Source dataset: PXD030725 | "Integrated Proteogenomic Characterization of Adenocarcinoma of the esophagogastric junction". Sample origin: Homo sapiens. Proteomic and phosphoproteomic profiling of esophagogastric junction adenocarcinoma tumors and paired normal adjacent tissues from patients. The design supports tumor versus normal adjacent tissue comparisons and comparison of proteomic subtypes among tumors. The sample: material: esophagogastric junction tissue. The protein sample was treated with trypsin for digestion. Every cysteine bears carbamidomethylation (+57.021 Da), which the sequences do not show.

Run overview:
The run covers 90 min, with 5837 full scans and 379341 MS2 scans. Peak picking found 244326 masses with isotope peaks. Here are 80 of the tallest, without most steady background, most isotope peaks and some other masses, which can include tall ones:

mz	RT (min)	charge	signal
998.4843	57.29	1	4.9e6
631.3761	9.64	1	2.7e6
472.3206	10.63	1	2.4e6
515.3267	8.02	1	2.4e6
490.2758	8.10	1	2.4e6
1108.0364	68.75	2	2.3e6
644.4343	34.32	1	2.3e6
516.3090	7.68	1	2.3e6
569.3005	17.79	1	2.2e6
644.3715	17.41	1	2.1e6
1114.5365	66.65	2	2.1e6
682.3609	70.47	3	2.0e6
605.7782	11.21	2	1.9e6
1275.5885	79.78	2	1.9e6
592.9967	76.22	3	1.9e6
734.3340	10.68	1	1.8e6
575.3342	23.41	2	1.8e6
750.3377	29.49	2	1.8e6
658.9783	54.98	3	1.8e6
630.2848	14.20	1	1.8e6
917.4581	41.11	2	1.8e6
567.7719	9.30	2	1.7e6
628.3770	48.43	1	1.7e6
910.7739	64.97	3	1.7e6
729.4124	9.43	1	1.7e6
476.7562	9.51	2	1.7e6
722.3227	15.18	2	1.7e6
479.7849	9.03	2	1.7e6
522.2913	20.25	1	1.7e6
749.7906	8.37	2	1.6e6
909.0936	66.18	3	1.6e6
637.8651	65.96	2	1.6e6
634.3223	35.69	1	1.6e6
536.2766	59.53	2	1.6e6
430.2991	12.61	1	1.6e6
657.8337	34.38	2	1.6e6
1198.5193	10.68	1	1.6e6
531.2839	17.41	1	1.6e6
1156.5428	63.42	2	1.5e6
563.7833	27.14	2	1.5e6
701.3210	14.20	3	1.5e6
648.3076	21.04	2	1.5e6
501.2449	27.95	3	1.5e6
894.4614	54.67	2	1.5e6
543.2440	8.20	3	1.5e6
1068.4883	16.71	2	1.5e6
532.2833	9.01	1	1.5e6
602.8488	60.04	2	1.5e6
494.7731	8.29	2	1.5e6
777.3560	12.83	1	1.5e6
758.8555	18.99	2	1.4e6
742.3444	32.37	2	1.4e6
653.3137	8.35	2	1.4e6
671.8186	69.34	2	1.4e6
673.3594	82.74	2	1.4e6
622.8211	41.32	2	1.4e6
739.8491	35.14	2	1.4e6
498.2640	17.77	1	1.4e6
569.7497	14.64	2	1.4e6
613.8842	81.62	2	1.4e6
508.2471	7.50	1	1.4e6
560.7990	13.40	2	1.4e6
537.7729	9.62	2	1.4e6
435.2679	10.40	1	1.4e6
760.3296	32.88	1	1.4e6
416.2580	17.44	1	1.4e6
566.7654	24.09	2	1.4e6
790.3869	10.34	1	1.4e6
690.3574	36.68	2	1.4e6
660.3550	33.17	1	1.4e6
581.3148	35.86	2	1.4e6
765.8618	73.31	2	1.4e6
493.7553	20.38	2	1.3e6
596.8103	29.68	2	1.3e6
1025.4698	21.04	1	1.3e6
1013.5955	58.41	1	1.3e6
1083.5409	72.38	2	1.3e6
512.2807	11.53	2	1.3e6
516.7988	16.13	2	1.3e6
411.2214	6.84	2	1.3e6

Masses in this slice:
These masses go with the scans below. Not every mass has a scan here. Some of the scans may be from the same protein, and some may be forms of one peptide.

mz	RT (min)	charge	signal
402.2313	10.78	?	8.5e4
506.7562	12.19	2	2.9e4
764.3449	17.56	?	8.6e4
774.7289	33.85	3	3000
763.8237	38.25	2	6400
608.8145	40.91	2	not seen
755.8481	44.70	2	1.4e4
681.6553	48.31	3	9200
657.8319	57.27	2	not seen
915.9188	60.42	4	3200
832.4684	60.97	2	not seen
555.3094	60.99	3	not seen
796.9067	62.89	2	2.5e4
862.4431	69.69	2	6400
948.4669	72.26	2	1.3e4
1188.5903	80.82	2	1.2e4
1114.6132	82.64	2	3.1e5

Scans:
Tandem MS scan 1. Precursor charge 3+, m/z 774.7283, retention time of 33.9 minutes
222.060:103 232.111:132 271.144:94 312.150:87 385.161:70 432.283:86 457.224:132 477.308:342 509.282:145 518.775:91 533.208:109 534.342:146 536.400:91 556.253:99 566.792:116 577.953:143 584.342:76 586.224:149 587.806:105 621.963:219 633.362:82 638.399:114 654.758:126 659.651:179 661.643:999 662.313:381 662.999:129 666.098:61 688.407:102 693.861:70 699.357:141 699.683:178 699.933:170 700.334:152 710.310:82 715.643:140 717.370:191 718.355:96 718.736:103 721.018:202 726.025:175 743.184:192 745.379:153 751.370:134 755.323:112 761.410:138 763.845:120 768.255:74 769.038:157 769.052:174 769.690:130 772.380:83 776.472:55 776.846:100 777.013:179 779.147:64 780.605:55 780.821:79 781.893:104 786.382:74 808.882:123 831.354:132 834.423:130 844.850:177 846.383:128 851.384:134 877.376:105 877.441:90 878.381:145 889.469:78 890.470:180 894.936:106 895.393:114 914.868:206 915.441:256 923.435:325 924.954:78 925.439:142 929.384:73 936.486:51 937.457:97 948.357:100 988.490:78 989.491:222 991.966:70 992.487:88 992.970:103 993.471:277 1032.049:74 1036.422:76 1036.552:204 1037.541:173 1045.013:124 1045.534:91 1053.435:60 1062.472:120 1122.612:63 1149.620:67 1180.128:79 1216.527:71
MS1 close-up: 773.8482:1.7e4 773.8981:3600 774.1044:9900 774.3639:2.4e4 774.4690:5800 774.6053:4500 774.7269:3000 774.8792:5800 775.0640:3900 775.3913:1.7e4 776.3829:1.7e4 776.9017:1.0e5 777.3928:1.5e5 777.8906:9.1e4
Assignments: y6 633.362, y7 +Q 761.410, y8 +Q 889.469, y9 +F 1036.552, y9^2+ 518.775, y12^2+ +NVH 693.861, y13^2+ +D 751.370, y14^2+ +D 808.882, y16^2+ +TA 894.936, y17^2+ +G 923.435, y18^2+ +H 991.966, b5 534.342, b9 936.486, b13^2+ 717.370, b18^2+ 988.490, b19^2+ +I 1045.013, b7-18 688.407, b11-17^2+ 566.792, b14-18^2+ 772.380, b17-18^2+ 915.441, precursor-17^3+ 769.052
Candidate: LLIHGTADDNVHFQQSAQISK - firm, 99%
From: Dipeptidyl peptidase 4 (DPP4, P27487)

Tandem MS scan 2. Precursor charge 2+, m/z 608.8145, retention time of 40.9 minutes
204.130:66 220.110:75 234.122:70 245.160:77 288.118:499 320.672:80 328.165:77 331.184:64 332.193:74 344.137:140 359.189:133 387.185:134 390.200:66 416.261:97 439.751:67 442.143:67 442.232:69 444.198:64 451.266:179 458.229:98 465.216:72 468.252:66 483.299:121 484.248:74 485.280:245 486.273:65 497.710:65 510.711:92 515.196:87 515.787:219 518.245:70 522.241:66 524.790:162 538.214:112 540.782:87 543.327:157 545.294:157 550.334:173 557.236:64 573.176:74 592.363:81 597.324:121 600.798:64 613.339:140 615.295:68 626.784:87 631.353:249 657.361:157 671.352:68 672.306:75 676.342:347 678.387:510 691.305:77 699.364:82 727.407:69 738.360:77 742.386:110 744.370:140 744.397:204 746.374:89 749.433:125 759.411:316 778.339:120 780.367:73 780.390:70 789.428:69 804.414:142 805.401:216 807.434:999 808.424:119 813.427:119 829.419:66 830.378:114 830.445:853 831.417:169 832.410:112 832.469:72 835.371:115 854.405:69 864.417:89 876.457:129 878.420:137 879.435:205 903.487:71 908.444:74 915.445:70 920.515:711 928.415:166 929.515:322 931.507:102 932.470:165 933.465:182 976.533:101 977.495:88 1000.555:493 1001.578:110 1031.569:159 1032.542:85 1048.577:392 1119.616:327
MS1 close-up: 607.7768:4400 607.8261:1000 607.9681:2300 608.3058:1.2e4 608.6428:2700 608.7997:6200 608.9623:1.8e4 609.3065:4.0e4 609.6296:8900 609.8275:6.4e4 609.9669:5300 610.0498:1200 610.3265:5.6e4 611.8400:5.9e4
Assignments: y3 +GQK 332.193, y5 +LW 631.353, y6 +Q 759.411, y7 +A 830.445, y8 +V 929.515, y9 +A 1000.555, b3 +SEA 288.118, b4 +V 387.185, b7 +AQL 699.364, y6-17 742.386, y7-17 813.427, a4 359.189
Candidate: SEAVAQLWGQK - firm, 99%
From: ETS-related transcription factor Elf-3 (ELF3, P78545)

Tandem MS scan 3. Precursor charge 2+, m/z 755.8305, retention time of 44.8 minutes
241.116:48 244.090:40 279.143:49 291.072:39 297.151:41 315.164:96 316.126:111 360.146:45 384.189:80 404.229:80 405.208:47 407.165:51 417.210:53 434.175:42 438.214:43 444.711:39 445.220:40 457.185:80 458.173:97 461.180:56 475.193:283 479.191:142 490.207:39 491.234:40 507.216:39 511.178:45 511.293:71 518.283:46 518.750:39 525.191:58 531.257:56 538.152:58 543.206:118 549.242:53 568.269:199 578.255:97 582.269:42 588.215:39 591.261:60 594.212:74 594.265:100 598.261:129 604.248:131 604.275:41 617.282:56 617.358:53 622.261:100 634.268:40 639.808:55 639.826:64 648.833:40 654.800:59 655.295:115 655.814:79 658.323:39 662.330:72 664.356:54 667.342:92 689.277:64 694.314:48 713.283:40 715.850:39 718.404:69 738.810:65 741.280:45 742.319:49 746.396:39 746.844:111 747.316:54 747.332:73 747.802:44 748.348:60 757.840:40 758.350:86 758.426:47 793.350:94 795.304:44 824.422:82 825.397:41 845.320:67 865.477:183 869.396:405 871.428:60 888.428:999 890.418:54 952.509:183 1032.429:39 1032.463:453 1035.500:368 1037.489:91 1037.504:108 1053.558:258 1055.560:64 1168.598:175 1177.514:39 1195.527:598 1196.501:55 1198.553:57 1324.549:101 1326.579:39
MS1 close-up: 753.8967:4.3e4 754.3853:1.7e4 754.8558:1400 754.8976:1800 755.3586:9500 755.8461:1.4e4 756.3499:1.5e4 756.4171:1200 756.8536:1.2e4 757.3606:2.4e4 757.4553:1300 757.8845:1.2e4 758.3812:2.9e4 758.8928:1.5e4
Assignments: y3 +TER 405.208, y4 +Y 568.269, y5 +V 667.342, y7 +DS 869.396, y8 +Y 1032.463, y9 +Y 1195.527, y9^2+ 598.261, y10 +E 1324.549, b2 +WE 316.126, b3 +Y 479.191, y9-18 1177.514, b3-18 461.180, precursor-17^2+ 747.316
Candidate: WEYYDSVYTER - firm, 99%
From: Dipeptidyl peptidase 4 (DPP4, P27487)

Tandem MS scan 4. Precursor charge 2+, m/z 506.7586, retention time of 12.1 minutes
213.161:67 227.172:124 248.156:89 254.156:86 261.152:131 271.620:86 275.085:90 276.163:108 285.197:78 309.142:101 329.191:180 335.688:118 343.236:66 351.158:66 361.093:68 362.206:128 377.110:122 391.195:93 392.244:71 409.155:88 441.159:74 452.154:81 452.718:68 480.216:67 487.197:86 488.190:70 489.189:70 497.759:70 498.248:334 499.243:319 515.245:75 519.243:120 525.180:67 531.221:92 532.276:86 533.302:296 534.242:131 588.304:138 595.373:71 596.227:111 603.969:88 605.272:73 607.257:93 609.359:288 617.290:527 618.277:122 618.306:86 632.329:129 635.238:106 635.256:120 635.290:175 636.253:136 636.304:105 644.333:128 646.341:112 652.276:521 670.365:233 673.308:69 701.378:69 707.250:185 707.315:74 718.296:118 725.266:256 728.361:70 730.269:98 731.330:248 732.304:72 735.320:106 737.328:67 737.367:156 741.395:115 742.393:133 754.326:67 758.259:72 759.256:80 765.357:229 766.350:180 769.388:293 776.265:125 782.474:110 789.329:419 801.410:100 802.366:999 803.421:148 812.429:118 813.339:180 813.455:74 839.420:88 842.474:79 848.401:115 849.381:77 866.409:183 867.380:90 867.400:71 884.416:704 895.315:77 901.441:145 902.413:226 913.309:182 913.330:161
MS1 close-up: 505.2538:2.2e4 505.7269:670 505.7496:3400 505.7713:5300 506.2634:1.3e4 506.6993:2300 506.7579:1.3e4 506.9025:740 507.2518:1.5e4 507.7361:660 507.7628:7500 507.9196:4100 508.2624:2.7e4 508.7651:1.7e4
Assignments: y2 +TK 248.156, y5 +TFI 609.359, y6 +C 769.388, y7 +D 884.416, b5 652.276, b6 +I 765.357, b7 +T 866.409, y3-18 343.236, b4-18 487.197, b7-18 848.401, b7-17 849.381, a6 737.367, precursor-17^2+ 498.248, int TFI 362.206, int DCT 377.110, int CTF 409.155
Candidate: KDCTFITK - firm, 99%
From: Dipeptidyl peptidase 4 (DPP4, P27487)

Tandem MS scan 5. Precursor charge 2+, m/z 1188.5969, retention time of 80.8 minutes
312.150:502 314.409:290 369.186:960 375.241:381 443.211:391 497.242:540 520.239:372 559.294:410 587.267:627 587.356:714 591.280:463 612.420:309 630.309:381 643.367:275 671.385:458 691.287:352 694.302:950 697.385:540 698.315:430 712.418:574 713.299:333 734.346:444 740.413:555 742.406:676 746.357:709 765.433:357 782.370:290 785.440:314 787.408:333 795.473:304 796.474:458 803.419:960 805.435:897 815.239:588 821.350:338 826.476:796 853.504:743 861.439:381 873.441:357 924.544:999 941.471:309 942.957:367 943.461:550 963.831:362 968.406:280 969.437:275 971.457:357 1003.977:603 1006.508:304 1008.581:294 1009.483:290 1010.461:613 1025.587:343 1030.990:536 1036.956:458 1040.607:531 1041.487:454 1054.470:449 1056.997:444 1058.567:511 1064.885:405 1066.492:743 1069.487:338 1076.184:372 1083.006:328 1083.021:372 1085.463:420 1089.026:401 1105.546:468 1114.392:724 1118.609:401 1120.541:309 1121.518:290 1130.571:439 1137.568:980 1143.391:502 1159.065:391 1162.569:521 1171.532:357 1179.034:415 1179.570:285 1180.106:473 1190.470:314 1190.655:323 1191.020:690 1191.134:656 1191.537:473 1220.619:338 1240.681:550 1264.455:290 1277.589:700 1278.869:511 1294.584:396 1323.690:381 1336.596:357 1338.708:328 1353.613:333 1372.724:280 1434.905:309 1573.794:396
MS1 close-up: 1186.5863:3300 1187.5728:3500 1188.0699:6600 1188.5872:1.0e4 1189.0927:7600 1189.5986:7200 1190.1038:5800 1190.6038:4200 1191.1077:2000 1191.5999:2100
Assignments: y3 +NVH 369.186, y4 +Q 497.242, y7 +DAV 782.370, y14 1573.794, b5 587.356, b7 +TD 803.419, b6-17 671.385, precursor-18^2+ 1179.570, precursor-17^2+ 1180.106
Candidate: IVFLNTDPSIVMTYDAVQNVH - speculative, 20%; else VEKDPELGFSISGGVGGRGNPFR via the M+1 peak - speculative, 15%; else another sequence or form - fair, 65%
More than one sequence is compatible with the scan.
From: Anaphase-promoting complex subunit 1 (ANAPC1, Q9H1A4), if the peptide is right

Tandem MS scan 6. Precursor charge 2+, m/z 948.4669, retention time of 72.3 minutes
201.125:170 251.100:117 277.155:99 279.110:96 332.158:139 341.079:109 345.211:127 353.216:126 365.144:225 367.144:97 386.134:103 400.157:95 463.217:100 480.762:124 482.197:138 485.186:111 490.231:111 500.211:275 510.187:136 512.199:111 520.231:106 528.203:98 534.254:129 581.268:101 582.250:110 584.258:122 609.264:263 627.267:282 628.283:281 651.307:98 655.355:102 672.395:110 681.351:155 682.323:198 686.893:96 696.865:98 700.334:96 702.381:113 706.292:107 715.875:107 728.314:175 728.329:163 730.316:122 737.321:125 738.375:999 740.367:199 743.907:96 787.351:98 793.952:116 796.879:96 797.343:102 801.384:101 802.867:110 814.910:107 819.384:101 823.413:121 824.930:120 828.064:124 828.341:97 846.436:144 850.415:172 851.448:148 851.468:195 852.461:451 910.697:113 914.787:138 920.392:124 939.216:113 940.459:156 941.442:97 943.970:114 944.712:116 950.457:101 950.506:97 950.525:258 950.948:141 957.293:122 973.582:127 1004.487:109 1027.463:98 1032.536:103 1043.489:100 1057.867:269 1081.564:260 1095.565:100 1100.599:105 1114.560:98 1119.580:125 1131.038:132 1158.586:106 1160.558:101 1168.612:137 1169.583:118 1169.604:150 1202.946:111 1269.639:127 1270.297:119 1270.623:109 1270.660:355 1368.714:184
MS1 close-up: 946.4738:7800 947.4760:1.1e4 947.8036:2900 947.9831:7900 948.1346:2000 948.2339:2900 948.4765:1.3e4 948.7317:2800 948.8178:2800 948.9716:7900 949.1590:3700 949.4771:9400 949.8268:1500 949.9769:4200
Assignments: y7 681.351, y8 +G 738.375, y9 +L 851.468, y10 +V 950.525, y11 +M 1081.564, y12 +S 1168.612, y13 +T 1269.639, y14 +V 1368.714, y17^2+ +GGY 823.413, b2 +SY 251.100, b4 +GG 365.144, b5 +Y 528.203, b6 +V 627.267, b7 +T 728.329, y2-17 277.155, y17-17^2+ 814.910, b5-18 510.187, b6-18 609.264, b8-18 797.343, b10-18 1027.463, a5 500.211
Candidate: SYGGYVTSMVLGSGSGVFK - firm, 99%
From: Dipeptidyl peptidase 4 (DPP4, P27487)

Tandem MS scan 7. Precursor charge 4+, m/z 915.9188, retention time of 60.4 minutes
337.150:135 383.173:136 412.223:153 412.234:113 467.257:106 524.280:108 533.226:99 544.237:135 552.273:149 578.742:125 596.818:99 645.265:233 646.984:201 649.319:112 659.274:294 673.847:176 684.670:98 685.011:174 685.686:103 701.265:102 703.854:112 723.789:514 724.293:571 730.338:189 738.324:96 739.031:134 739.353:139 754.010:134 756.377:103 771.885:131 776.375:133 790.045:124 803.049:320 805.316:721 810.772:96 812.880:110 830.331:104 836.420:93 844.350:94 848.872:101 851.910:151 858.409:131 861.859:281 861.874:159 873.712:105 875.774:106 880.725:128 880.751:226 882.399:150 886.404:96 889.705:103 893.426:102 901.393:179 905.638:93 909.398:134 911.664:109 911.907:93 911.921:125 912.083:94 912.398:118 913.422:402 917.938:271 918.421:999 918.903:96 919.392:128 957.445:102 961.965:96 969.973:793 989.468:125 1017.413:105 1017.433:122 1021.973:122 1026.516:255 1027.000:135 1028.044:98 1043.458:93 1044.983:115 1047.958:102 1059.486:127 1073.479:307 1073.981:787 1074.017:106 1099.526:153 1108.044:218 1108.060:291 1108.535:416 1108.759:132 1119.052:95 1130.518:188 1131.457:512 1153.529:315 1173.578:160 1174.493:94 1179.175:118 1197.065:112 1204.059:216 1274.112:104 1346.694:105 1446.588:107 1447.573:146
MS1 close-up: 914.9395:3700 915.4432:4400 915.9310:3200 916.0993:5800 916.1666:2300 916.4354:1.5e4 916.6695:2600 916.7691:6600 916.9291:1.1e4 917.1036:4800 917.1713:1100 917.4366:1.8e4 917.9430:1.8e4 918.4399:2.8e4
Assignments: y11 1346.694, y11^2+ 673.847, y13^2+ +DY 812.880, y15^2+ +NS 913.422, y16^2+ +L 969.973, y16^3+ 646.984, y17^2+ +L 1026.516, y17^3+ 684.670, y18^2+ +Y 1108.044, y18^3+ 739.031, b4 412.234, b9 901.393, b11 +DD 1131.457, b12^2+ +W 659.274, b13 +E 1446.588, b13^2+ 723.789, b14^2+ +Y 805.316, b15^2+ +L 861.859, b16^2+ +L 918.421, y10-17^2+ 596.818, y18-17^2+ 1099.526, b16-18^2+ 909.398, precursor-17^4+ 911.664, y17^3+ iso1 685.011, b13^2+ iso1 724.293, precursor-17^4+ iso1 911.907, precursor-17^4+ iso1 911.921
Candidate: ARPSETGSDDDWEYLLNSDYHQNVESHLLNR - good, 90%
From: Anaphase-promoting complex subunit 1 (ANAPC1, Q9H1A4)

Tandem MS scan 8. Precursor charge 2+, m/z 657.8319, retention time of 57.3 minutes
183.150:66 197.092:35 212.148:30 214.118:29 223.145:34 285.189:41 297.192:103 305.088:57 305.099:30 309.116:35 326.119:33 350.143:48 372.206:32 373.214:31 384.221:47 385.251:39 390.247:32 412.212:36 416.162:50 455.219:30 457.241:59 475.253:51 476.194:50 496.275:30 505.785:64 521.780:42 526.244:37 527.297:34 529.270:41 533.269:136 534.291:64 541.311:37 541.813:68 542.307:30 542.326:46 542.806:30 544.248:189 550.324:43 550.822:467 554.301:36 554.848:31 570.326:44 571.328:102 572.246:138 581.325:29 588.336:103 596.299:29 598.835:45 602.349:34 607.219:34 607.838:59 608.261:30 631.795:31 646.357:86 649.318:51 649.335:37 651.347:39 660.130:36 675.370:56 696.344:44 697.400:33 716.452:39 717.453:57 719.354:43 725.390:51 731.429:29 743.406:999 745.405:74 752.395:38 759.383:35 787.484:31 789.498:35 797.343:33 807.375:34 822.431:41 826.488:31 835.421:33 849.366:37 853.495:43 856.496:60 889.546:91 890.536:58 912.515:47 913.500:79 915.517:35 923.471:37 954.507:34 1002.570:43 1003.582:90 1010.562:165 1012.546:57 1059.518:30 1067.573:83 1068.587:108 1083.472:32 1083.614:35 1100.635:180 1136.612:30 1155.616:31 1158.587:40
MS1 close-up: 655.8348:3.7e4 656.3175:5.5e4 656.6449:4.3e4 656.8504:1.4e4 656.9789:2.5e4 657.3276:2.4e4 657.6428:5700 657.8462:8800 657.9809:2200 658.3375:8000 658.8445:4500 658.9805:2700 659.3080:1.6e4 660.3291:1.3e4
Assignments: y4 533.269, y5 +L 646.357, y6 +P 743.406, y6^2+ 372.206, y7 +L 856.496, y8 +G 913.500, y9 +P 1010.562, y9^2+ 505.785, y10 +G 1067.573, y10^2+ 534.291, b3 +CSG 305.088, b6 +PGL 572.246, y6-18 725.390, y11-18 1136.612, a6 544.248, precursor-17^2+ 649.318, int PLYT 475.253, int PLYTL 588.336
Candidate: CSGPGLPLYTLH - firm, 99%
From: Dipeptidyl peptidase 4 (DPP4, P27487)

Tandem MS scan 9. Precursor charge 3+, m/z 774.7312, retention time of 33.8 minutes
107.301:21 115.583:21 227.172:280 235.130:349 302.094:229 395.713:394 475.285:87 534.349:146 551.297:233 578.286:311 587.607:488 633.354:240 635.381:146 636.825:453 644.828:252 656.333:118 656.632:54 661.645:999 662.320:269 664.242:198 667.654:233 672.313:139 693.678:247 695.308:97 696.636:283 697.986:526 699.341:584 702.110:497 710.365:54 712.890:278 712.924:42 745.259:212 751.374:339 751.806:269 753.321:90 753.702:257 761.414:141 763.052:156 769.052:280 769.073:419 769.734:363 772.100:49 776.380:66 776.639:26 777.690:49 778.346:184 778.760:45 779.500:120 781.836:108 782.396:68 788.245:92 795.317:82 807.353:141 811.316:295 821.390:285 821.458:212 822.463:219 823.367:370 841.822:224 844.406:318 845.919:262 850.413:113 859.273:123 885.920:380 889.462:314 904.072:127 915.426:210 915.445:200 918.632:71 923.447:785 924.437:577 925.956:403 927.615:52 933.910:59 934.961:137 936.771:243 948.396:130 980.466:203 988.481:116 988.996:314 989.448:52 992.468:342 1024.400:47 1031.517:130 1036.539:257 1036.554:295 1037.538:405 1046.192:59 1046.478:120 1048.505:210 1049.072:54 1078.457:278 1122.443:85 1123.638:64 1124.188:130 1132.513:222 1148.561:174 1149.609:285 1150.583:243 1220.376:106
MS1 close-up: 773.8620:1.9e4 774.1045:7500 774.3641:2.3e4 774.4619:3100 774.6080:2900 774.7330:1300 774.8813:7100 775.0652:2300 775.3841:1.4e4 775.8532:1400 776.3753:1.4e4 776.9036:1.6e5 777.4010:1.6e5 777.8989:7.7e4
The same precursor as scan 1 and at about the same time. The peaks in common include that scan's b5, b18^2+, y6, y7, y8, y9, y13^2+ and y17^2+.
Assignments: y4 475.285, y6 +SA 633.354, y7 +Q 761.414, y8 +Q 889.462, y9 +F 1036.539, y13^2+ 751.374, y15^2+ +AD 844.406, y17^2+ +GT 923.447, y18^3+ +H 661.645, y19^2+ +I 1048.505, y19^3+ 699.341, b2 +LL 227.172, b5 +IHG 534.349, b6 +T 635.381, b8 +AD 821.458, b11 +DNV 1149.609, b18^2+ 988.481, y16-18^2+ 885.920, b17-18^2+ 915.445, precursor-17^3+ 769.052, b8 iso1 822.463
Candidate: LLIHGTADDNVHFQQSAQISK - firm, 99%
From: Dipeptidyl peptidase 4 (DPP4, P27487)

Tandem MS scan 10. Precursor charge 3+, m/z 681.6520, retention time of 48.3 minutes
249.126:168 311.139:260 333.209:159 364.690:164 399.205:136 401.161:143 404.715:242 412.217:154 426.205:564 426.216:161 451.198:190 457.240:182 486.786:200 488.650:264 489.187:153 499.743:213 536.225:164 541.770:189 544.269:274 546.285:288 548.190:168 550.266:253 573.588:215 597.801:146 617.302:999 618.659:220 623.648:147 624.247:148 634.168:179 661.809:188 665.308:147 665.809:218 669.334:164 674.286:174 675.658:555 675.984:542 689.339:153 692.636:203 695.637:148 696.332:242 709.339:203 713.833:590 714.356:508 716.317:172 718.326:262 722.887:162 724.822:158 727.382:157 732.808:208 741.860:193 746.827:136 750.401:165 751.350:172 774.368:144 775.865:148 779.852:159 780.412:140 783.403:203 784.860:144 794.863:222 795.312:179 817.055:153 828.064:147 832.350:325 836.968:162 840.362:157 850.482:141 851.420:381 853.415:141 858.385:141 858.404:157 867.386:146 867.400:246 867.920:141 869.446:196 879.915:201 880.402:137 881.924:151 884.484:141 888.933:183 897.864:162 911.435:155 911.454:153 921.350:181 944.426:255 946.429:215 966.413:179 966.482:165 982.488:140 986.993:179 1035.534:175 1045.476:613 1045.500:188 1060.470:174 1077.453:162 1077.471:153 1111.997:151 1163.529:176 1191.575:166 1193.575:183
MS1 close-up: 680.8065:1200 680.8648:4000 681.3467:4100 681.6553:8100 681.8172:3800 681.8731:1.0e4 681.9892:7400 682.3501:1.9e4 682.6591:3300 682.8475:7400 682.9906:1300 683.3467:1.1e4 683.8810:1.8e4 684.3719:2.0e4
Assignments: y3 +FYK 457.240, y4 +S 544.269, y6 +GN(+0.98) 716.317, y8 +LD 944.426, y9 +T 1045.476, y11^2+ +HF 665.308, y12^2+ +P 713.833, b5 617.302, b6 +P 714.356, b7 +H 851.420, b7^2+ 426.216, b8^2+ +F 499.743, b9^2+ +T 550.266, b15^2+ 867.400, b10-18^2+ 597.801, b14-18^2+ 784.860, b15-18^2+ 858.385, precursor-18^3+ 675.658, precursor-17^3+ 675.984, y11^2+ iso1 665.809
Candidate: FRPSEPHFTLDGN(+0.98)SFYK - good, 95%
From: Dipeptidyl peptidase 4 (DPP4, P27487)

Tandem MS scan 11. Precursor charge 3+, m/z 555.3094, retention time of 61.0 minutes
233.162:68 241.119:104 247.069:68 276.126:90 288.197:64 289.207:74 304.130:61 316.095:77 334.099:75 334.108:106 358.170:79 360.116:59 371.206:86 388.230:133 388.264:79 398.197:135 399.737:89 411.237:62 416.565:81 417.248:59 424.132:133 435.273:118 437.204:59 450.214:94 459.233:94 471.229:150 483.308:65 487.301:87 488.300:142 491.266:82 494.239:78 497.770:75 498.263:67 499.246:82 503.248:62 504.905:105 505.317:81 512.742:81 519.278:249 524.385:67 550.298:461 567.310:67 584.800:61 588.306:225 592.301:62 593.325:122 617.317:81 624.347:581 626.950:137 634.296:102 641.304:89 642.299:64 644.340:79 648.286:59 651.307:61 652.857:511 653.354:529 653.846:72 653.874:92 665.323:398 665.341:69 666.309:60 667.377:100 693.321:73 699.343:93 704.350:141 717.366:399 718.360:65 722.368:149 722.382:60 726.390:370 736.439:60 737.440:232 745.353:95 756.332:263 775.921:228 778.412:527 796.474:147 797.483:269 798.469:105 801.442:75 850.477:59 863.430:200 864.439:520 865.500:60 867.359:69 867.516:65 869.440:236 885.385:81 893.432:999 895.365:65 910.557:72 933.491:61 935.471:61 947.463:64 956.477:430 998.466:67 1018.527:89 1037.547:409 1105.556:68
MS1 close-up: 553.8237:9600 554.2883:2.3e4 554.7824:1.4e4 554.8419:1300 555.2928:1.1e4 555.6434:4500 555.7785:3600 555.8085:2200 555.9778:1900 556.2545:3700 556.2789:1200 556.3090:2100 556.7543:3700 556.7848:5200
Assignments: y4 487.301, y6 +LH 737.440, y7 +Q 865.500, y9 +GD 1037.547, y9^2+ 519.278, y12^2+ +GPL 652.857, y13^2+ +F 726.390, y14^2+ +V 775.921, b4 417.248, y10-17^2+ 567.310, y12-17^2+ 644.340, y12^2+ iso1 653.354
Candidate: LVFGPLGDQLHAQLR - firm, 99%
From: ETS-related transcription factor Elf-3 (ELF3, P78545)
Probably co-isolated: SMDIDDFIR, charge 2, m/z 556.26; its peaks: b3 334.108, y3 435.273, y4 550.298, y5 665.323, y6 778.412, y7 893.432

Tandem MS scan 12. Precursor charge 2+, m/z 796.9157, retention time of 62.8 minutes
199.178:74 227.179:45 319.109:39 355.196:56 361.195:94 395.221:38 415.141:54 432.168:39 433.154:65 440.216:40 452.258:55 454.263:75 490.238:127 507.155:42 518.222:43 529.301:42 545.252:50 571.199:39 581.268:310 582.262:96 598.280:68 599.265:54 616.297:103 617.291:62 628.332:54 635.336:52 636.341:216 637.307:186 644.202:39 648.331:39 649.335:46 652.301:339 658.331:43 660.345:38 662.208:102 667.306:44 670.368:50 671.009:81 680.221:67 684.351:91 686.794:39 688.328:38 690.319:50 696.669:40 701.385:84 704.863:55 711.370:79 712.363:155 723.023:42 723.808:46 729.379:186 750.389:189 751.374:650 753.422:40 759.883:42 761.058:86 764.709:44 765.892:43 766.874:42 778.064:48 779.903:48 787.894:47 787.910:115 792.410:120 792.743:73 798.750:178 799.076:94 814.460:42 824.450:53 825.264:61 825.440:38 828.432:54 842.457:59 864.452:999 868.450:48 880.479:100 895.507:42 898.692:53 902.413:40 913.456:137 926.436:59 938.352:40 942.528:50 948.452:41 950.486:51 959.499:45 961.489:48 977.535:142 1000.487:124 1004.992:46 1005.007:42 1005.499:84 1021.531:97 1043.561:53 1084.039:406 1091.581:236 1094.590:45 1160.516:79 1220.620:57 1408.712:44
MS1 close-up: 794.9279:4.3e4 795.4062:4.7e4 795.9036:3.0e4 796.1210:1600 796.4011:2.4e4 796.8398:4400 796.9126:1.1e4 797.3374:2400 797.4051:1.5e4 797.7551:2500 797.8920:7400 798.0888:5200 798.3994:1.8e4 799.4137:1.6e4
Assignments: y5 581.268, y6 +A 652.301, y7 +V 751.374, y8 +I 864.452, y9 +I 977.535, y10 +N 1091.581, y11 +E 1220.620, y13 +ST 1408.712, y13^2+ 704.863, b6 616.297, b7 +I 729.379, b8 +I 842.457, b4-18 355.196, b6-18 598.280, b6-17 599.265, b7-18 711.370, b7-17 712.363, b8-18 824.450, b8-17 825.440, a7 701.385, a8 814.460, precursor-18^2+ 787.910
Candidate: LASTENIIVASFDGR - firm, 99%
From: Dipeptidyl peptidase 4 (DPP4, P27487)

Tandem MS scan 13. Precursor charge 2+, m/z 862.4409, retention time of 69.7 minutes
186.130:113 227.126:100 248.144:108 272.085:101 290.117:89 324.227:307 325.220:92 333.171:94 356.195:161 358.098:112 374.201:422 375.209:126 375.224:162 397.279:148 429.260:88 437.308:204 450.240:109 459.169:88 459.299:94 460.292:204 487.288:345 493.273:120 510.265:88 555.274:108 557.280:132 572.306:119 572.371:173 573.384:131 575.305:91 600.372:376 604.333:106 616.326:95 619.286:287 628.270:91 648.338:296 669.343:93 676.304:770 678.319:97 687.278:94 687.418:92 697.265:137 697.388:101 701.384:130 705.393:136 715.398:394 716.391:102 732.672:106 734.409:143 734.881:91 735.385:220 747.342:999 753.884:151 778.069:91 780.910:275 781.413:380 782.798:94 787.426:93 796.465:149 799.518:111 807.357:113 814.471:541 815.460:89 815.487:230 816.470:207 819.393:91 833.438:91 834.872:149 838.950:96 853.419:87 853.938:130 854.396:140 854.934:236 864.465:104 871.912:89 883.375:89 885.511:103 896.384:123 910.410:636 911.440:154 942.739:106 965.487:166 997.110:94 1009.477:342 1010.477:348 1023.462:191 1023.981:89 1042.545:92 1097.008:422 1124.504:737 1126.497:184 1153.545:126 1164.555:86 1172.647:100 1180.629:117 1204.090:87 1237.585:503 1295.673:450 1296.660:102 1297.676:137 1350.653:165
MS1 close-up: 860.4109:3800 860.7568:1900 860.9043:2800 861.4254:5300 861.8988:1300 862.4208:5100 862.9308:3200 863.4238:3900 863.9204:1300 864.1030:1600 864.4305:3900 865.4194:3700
Assignments: y5 619.286, y6 +G 676.304, y7 +A 747.342, y8 +Y 910.410, y9 +V 1009.477, y10 +D 1124.504, y11 +L 1237.585, y12 +L 1350.653, y14^2+ +PL 780.910, b3 +YPL 374.201, b4 +L 487.288, b5 +L 600.372, b6 +D 715.398, b7 +V 814.471, b3-18 356.195, b6-18 697.388, b7-18 796.465, precursor-18^2+ 853.419, precursor-17^2+ 853.938, int PLL 324.227, int PLLL 437.308, y14^2+ iso1 781.413, y9 iso1 1010.477
Candidate: YPLLLDVYAGPCSQK - firm, 99%
From: Dipeptidyl peptidase 4 (DPP4, P27487)

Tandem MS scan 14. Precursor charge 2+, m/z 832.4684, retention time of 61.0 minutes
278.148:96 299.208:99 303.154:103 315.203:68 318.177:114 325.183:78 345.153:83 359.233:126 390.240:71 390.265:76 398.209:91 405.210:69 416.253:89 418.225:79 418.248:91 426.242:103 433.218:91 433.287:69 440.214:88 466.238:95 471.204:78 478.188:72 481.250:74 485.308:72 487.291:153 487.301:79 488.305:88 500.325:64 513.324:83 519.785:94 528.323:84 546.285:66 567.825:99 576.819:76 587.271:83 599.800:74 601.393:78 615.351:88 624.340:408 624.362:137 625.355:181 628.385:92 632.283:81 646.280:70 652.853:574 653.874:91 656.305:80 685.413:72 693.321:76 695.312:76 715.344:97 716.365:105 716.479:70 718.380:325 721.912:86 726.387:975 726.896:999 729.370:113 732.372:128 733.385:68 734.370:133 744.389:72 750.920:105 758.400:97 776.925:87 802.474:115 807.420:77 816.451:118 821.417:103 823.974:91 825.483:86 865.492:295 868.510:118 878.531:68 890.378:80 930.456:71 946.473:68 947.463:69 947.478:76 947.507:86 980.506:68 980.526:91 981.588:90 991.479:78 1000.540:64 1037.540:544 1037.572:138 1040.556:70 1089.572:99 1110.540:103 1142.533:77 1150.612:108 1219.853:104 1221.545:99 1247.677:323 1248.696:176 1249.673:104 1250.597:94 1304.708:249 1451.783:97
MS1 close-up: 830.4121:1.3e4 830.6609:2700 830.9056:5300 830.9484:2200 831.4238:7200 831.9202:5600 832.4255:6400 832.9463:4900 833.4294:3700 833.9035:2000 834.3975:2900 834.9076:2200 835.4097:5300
Same neutral mass as scan 11, at another charge and at about the same time. The peaks in common include scan 11's y4, y7, y9, y12^2+ and y13^2+.
Assignments: y3 +QLR 416.253, y4 +A 487.301, y5 +H 624.362, y7 +QL 865.492, y8 +D 980.526, y9 +G 1037.540, y10 +L 1150.612, y11 +P 1247.677, y11^2+ 624.340, y12 +G 1304.708, y12^2+ 652.853, y13 +F 1451.783, y13^2+ 726.387, b10 1040.556, b12 +HA 1248.696, y11-18^2+ 615.351, int GPLG 325.183, y13^2+ iso1 726.896
Candidate: LVFGPLGDQLHAQLR - firm, 99%
From: ETS-related transcription factor Elf-3 (ELF3, P78545)

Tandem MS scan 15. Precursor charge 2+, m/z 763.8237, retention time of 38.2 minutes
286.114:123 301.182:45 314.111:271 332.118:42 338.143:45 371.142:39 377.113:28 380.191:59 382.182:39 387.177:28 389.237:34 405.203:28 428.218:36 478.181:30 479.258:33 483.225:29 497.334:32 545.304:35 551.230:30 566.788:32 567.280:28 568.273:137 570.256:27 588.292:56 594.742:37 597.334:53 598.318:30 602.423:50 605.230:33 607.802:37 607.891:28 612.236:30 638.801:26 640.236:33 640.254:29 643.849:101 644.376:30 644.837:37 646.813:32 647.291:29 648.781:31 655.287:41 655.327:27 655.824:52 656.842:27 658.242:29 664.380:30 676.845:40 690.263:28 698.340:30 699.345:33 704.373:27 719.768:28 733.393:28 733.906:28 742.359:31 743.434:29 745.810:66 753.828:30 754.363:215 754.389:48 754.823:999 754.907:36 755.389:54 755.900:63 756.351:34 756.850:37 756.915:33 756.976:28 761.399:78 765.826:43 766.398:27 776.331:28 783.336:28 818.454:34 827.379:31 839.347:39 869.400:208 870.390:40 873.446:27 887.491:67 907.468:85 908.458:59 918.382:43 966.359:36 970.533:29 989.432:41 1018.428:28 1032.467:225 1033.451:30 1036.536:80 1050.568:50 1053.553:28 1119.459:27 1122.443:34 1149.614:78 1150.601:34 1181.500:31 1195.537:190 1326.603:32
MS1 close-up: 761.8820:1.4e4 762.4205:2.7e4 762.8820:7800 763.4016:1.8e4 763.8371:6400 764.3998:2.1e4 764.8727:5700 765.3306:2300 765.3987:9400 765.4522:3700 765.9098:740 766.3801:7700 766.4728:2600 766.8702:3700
Relative to scan 3, the neutral mass is about 15.99 Da heavier. The peaks in common include that scan's y3, y4, y7, y8 and y9. Shifted by that mass: scan 3's b2 to 332.118.
Assignments: y3 +TER 405.203, y4 +Y 568.273, y6 +SV 754.363, y7 +D 869.400, y8 +Y 1032.467, y9 +Y 1195.537, b2 +W(+15.99)E 332.118, b4 +YY 658.242, b8 1122.443, b2-18 314.111, b4-18 640.236, precursor-18^2+ 754.823
Candidate: W(+15.99)EYYDSVYTER - fair, 65%; else another sequence or form - speculative, 35%
From: Dipeptidyl peptidase 4 (DPP4, P27487), if the peptide is right

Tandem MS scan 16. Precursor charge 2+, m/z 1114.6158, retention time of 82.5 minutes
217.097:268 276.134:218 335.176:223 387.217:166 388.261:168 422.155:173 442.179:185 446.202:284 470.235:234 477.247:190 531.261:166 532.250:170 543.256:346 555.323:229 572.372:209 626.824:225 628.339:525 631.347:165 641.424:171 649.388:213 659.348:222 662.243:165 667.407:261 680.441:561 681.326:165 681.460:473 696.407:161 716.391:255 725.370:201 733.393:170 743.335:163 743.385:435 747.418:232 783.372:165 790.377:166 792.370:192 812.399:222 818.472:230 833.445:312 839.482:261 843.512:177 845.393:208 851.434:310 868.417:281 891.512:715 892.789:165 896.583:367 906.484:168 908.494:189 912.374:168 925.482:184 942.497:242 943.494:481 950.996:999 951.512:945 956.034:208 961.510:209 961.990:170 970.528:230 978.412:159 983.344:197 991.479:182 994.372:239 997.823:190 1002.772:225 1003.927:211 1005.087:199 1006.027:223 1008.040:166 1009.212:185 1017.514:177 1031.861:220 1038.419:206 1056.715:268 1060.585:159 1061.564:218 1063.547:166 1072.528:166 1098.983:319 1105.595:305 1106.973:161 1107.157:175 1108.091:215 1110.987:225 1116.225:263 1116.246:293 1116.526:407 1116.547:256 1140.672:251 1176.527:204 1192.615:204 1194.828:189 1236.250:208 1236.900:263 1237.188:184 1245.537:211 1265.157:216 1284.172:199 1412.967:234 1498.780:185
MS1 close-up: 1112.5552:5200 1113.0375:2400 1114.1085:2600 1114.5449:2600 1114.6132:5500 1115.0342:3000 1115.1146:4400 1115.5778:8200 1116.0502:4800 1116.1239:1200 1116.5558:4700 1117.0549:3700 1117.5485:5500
Assignments: y5 572.372, y7 +TC 833.445, y8 +Q 961.510, y9 +V 1060.585, y17^2+ 950.996, b6 667.407, b8 +AT 839.482, y8-18 943.494, y17-17^2+ 942.497, b6-18 649.388, b9-18 908.494, precursor-18^2+ 1105.595
Candidate: ITIPEIATSELVQTCLQAIK - good, 90%
From: Anaphase-promoting complex subunit 1 (ANAPC1, Q9H1A4)

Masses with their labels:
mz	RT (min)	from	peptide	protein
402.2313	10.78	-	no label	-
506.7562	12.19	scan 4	KDCTFITK	DPP4
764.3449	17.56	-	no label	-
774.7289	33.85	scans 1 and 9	LLIHGTADDNVHFQQSAQISK	DPP4
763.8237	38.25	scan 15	W(+15.99)EYYDSVYTER (uncertain)	DPP4, if the peptide is right
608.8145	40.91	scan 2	SEAVAQLWGQK	ELF3
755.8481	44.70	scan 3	WEYYDSVYTER	DPP4
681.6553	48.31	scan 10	FRPSEPHFTLDGN(+0.98)SFYK	DPP4
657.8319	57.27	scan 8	CSGPGLPLYTLH	DPP4
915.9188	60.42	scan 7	ARPSETGSDDDWEYLLNSDYHQNVESHLLNR	ANAPC1
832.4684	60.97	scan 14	LVFGPLGDQLHAQLR	ELF3
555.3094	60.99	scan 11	LVFGPLGDQLHAQLR	ELF3
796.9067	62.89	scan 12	LASTENIIVASFDGR	DPP4
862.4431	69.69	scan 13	YPLLLDVYAGPCSQK	DPP4
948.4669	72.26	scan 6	SYGGYVTSMVLGSGSGVFK	DPP4
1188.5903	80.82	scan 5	IVFLNTDPSIVMTYDAVQNVH (only a guess)	ANAPC1, if the peptide is right
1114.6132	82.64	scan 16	ITIPEIATSELVQTCLQAIK	ANAPC1

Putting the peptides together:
- Scans 1, 3, 4, 6, 8, 9, 10, 12 and 13: 8 peptides of Dipeptidyl peptidase 4 (DPP4, P27487). These scans cover residues 357-373, 392-399, 472-483, 540-554, 567-581, 630-648, 659-669 and 701-721 of its 766 residues. Scan 15 may belong here too.
- Scans 2, 11 and 14: 2 peptides of ETS-related transcription factor Elf-3 (ELF3, P78545). These scans cover residues 112-126 and 308-318 of its 371 residues.
- Scans 7 and 16: 2 peptides of Anaphase-promoting complex subunit 1 (ANAPC1, Q9H1A4). These scans cover residues 607-626 and 696-726 of its 1944 residues. Scan 5 may belong here too.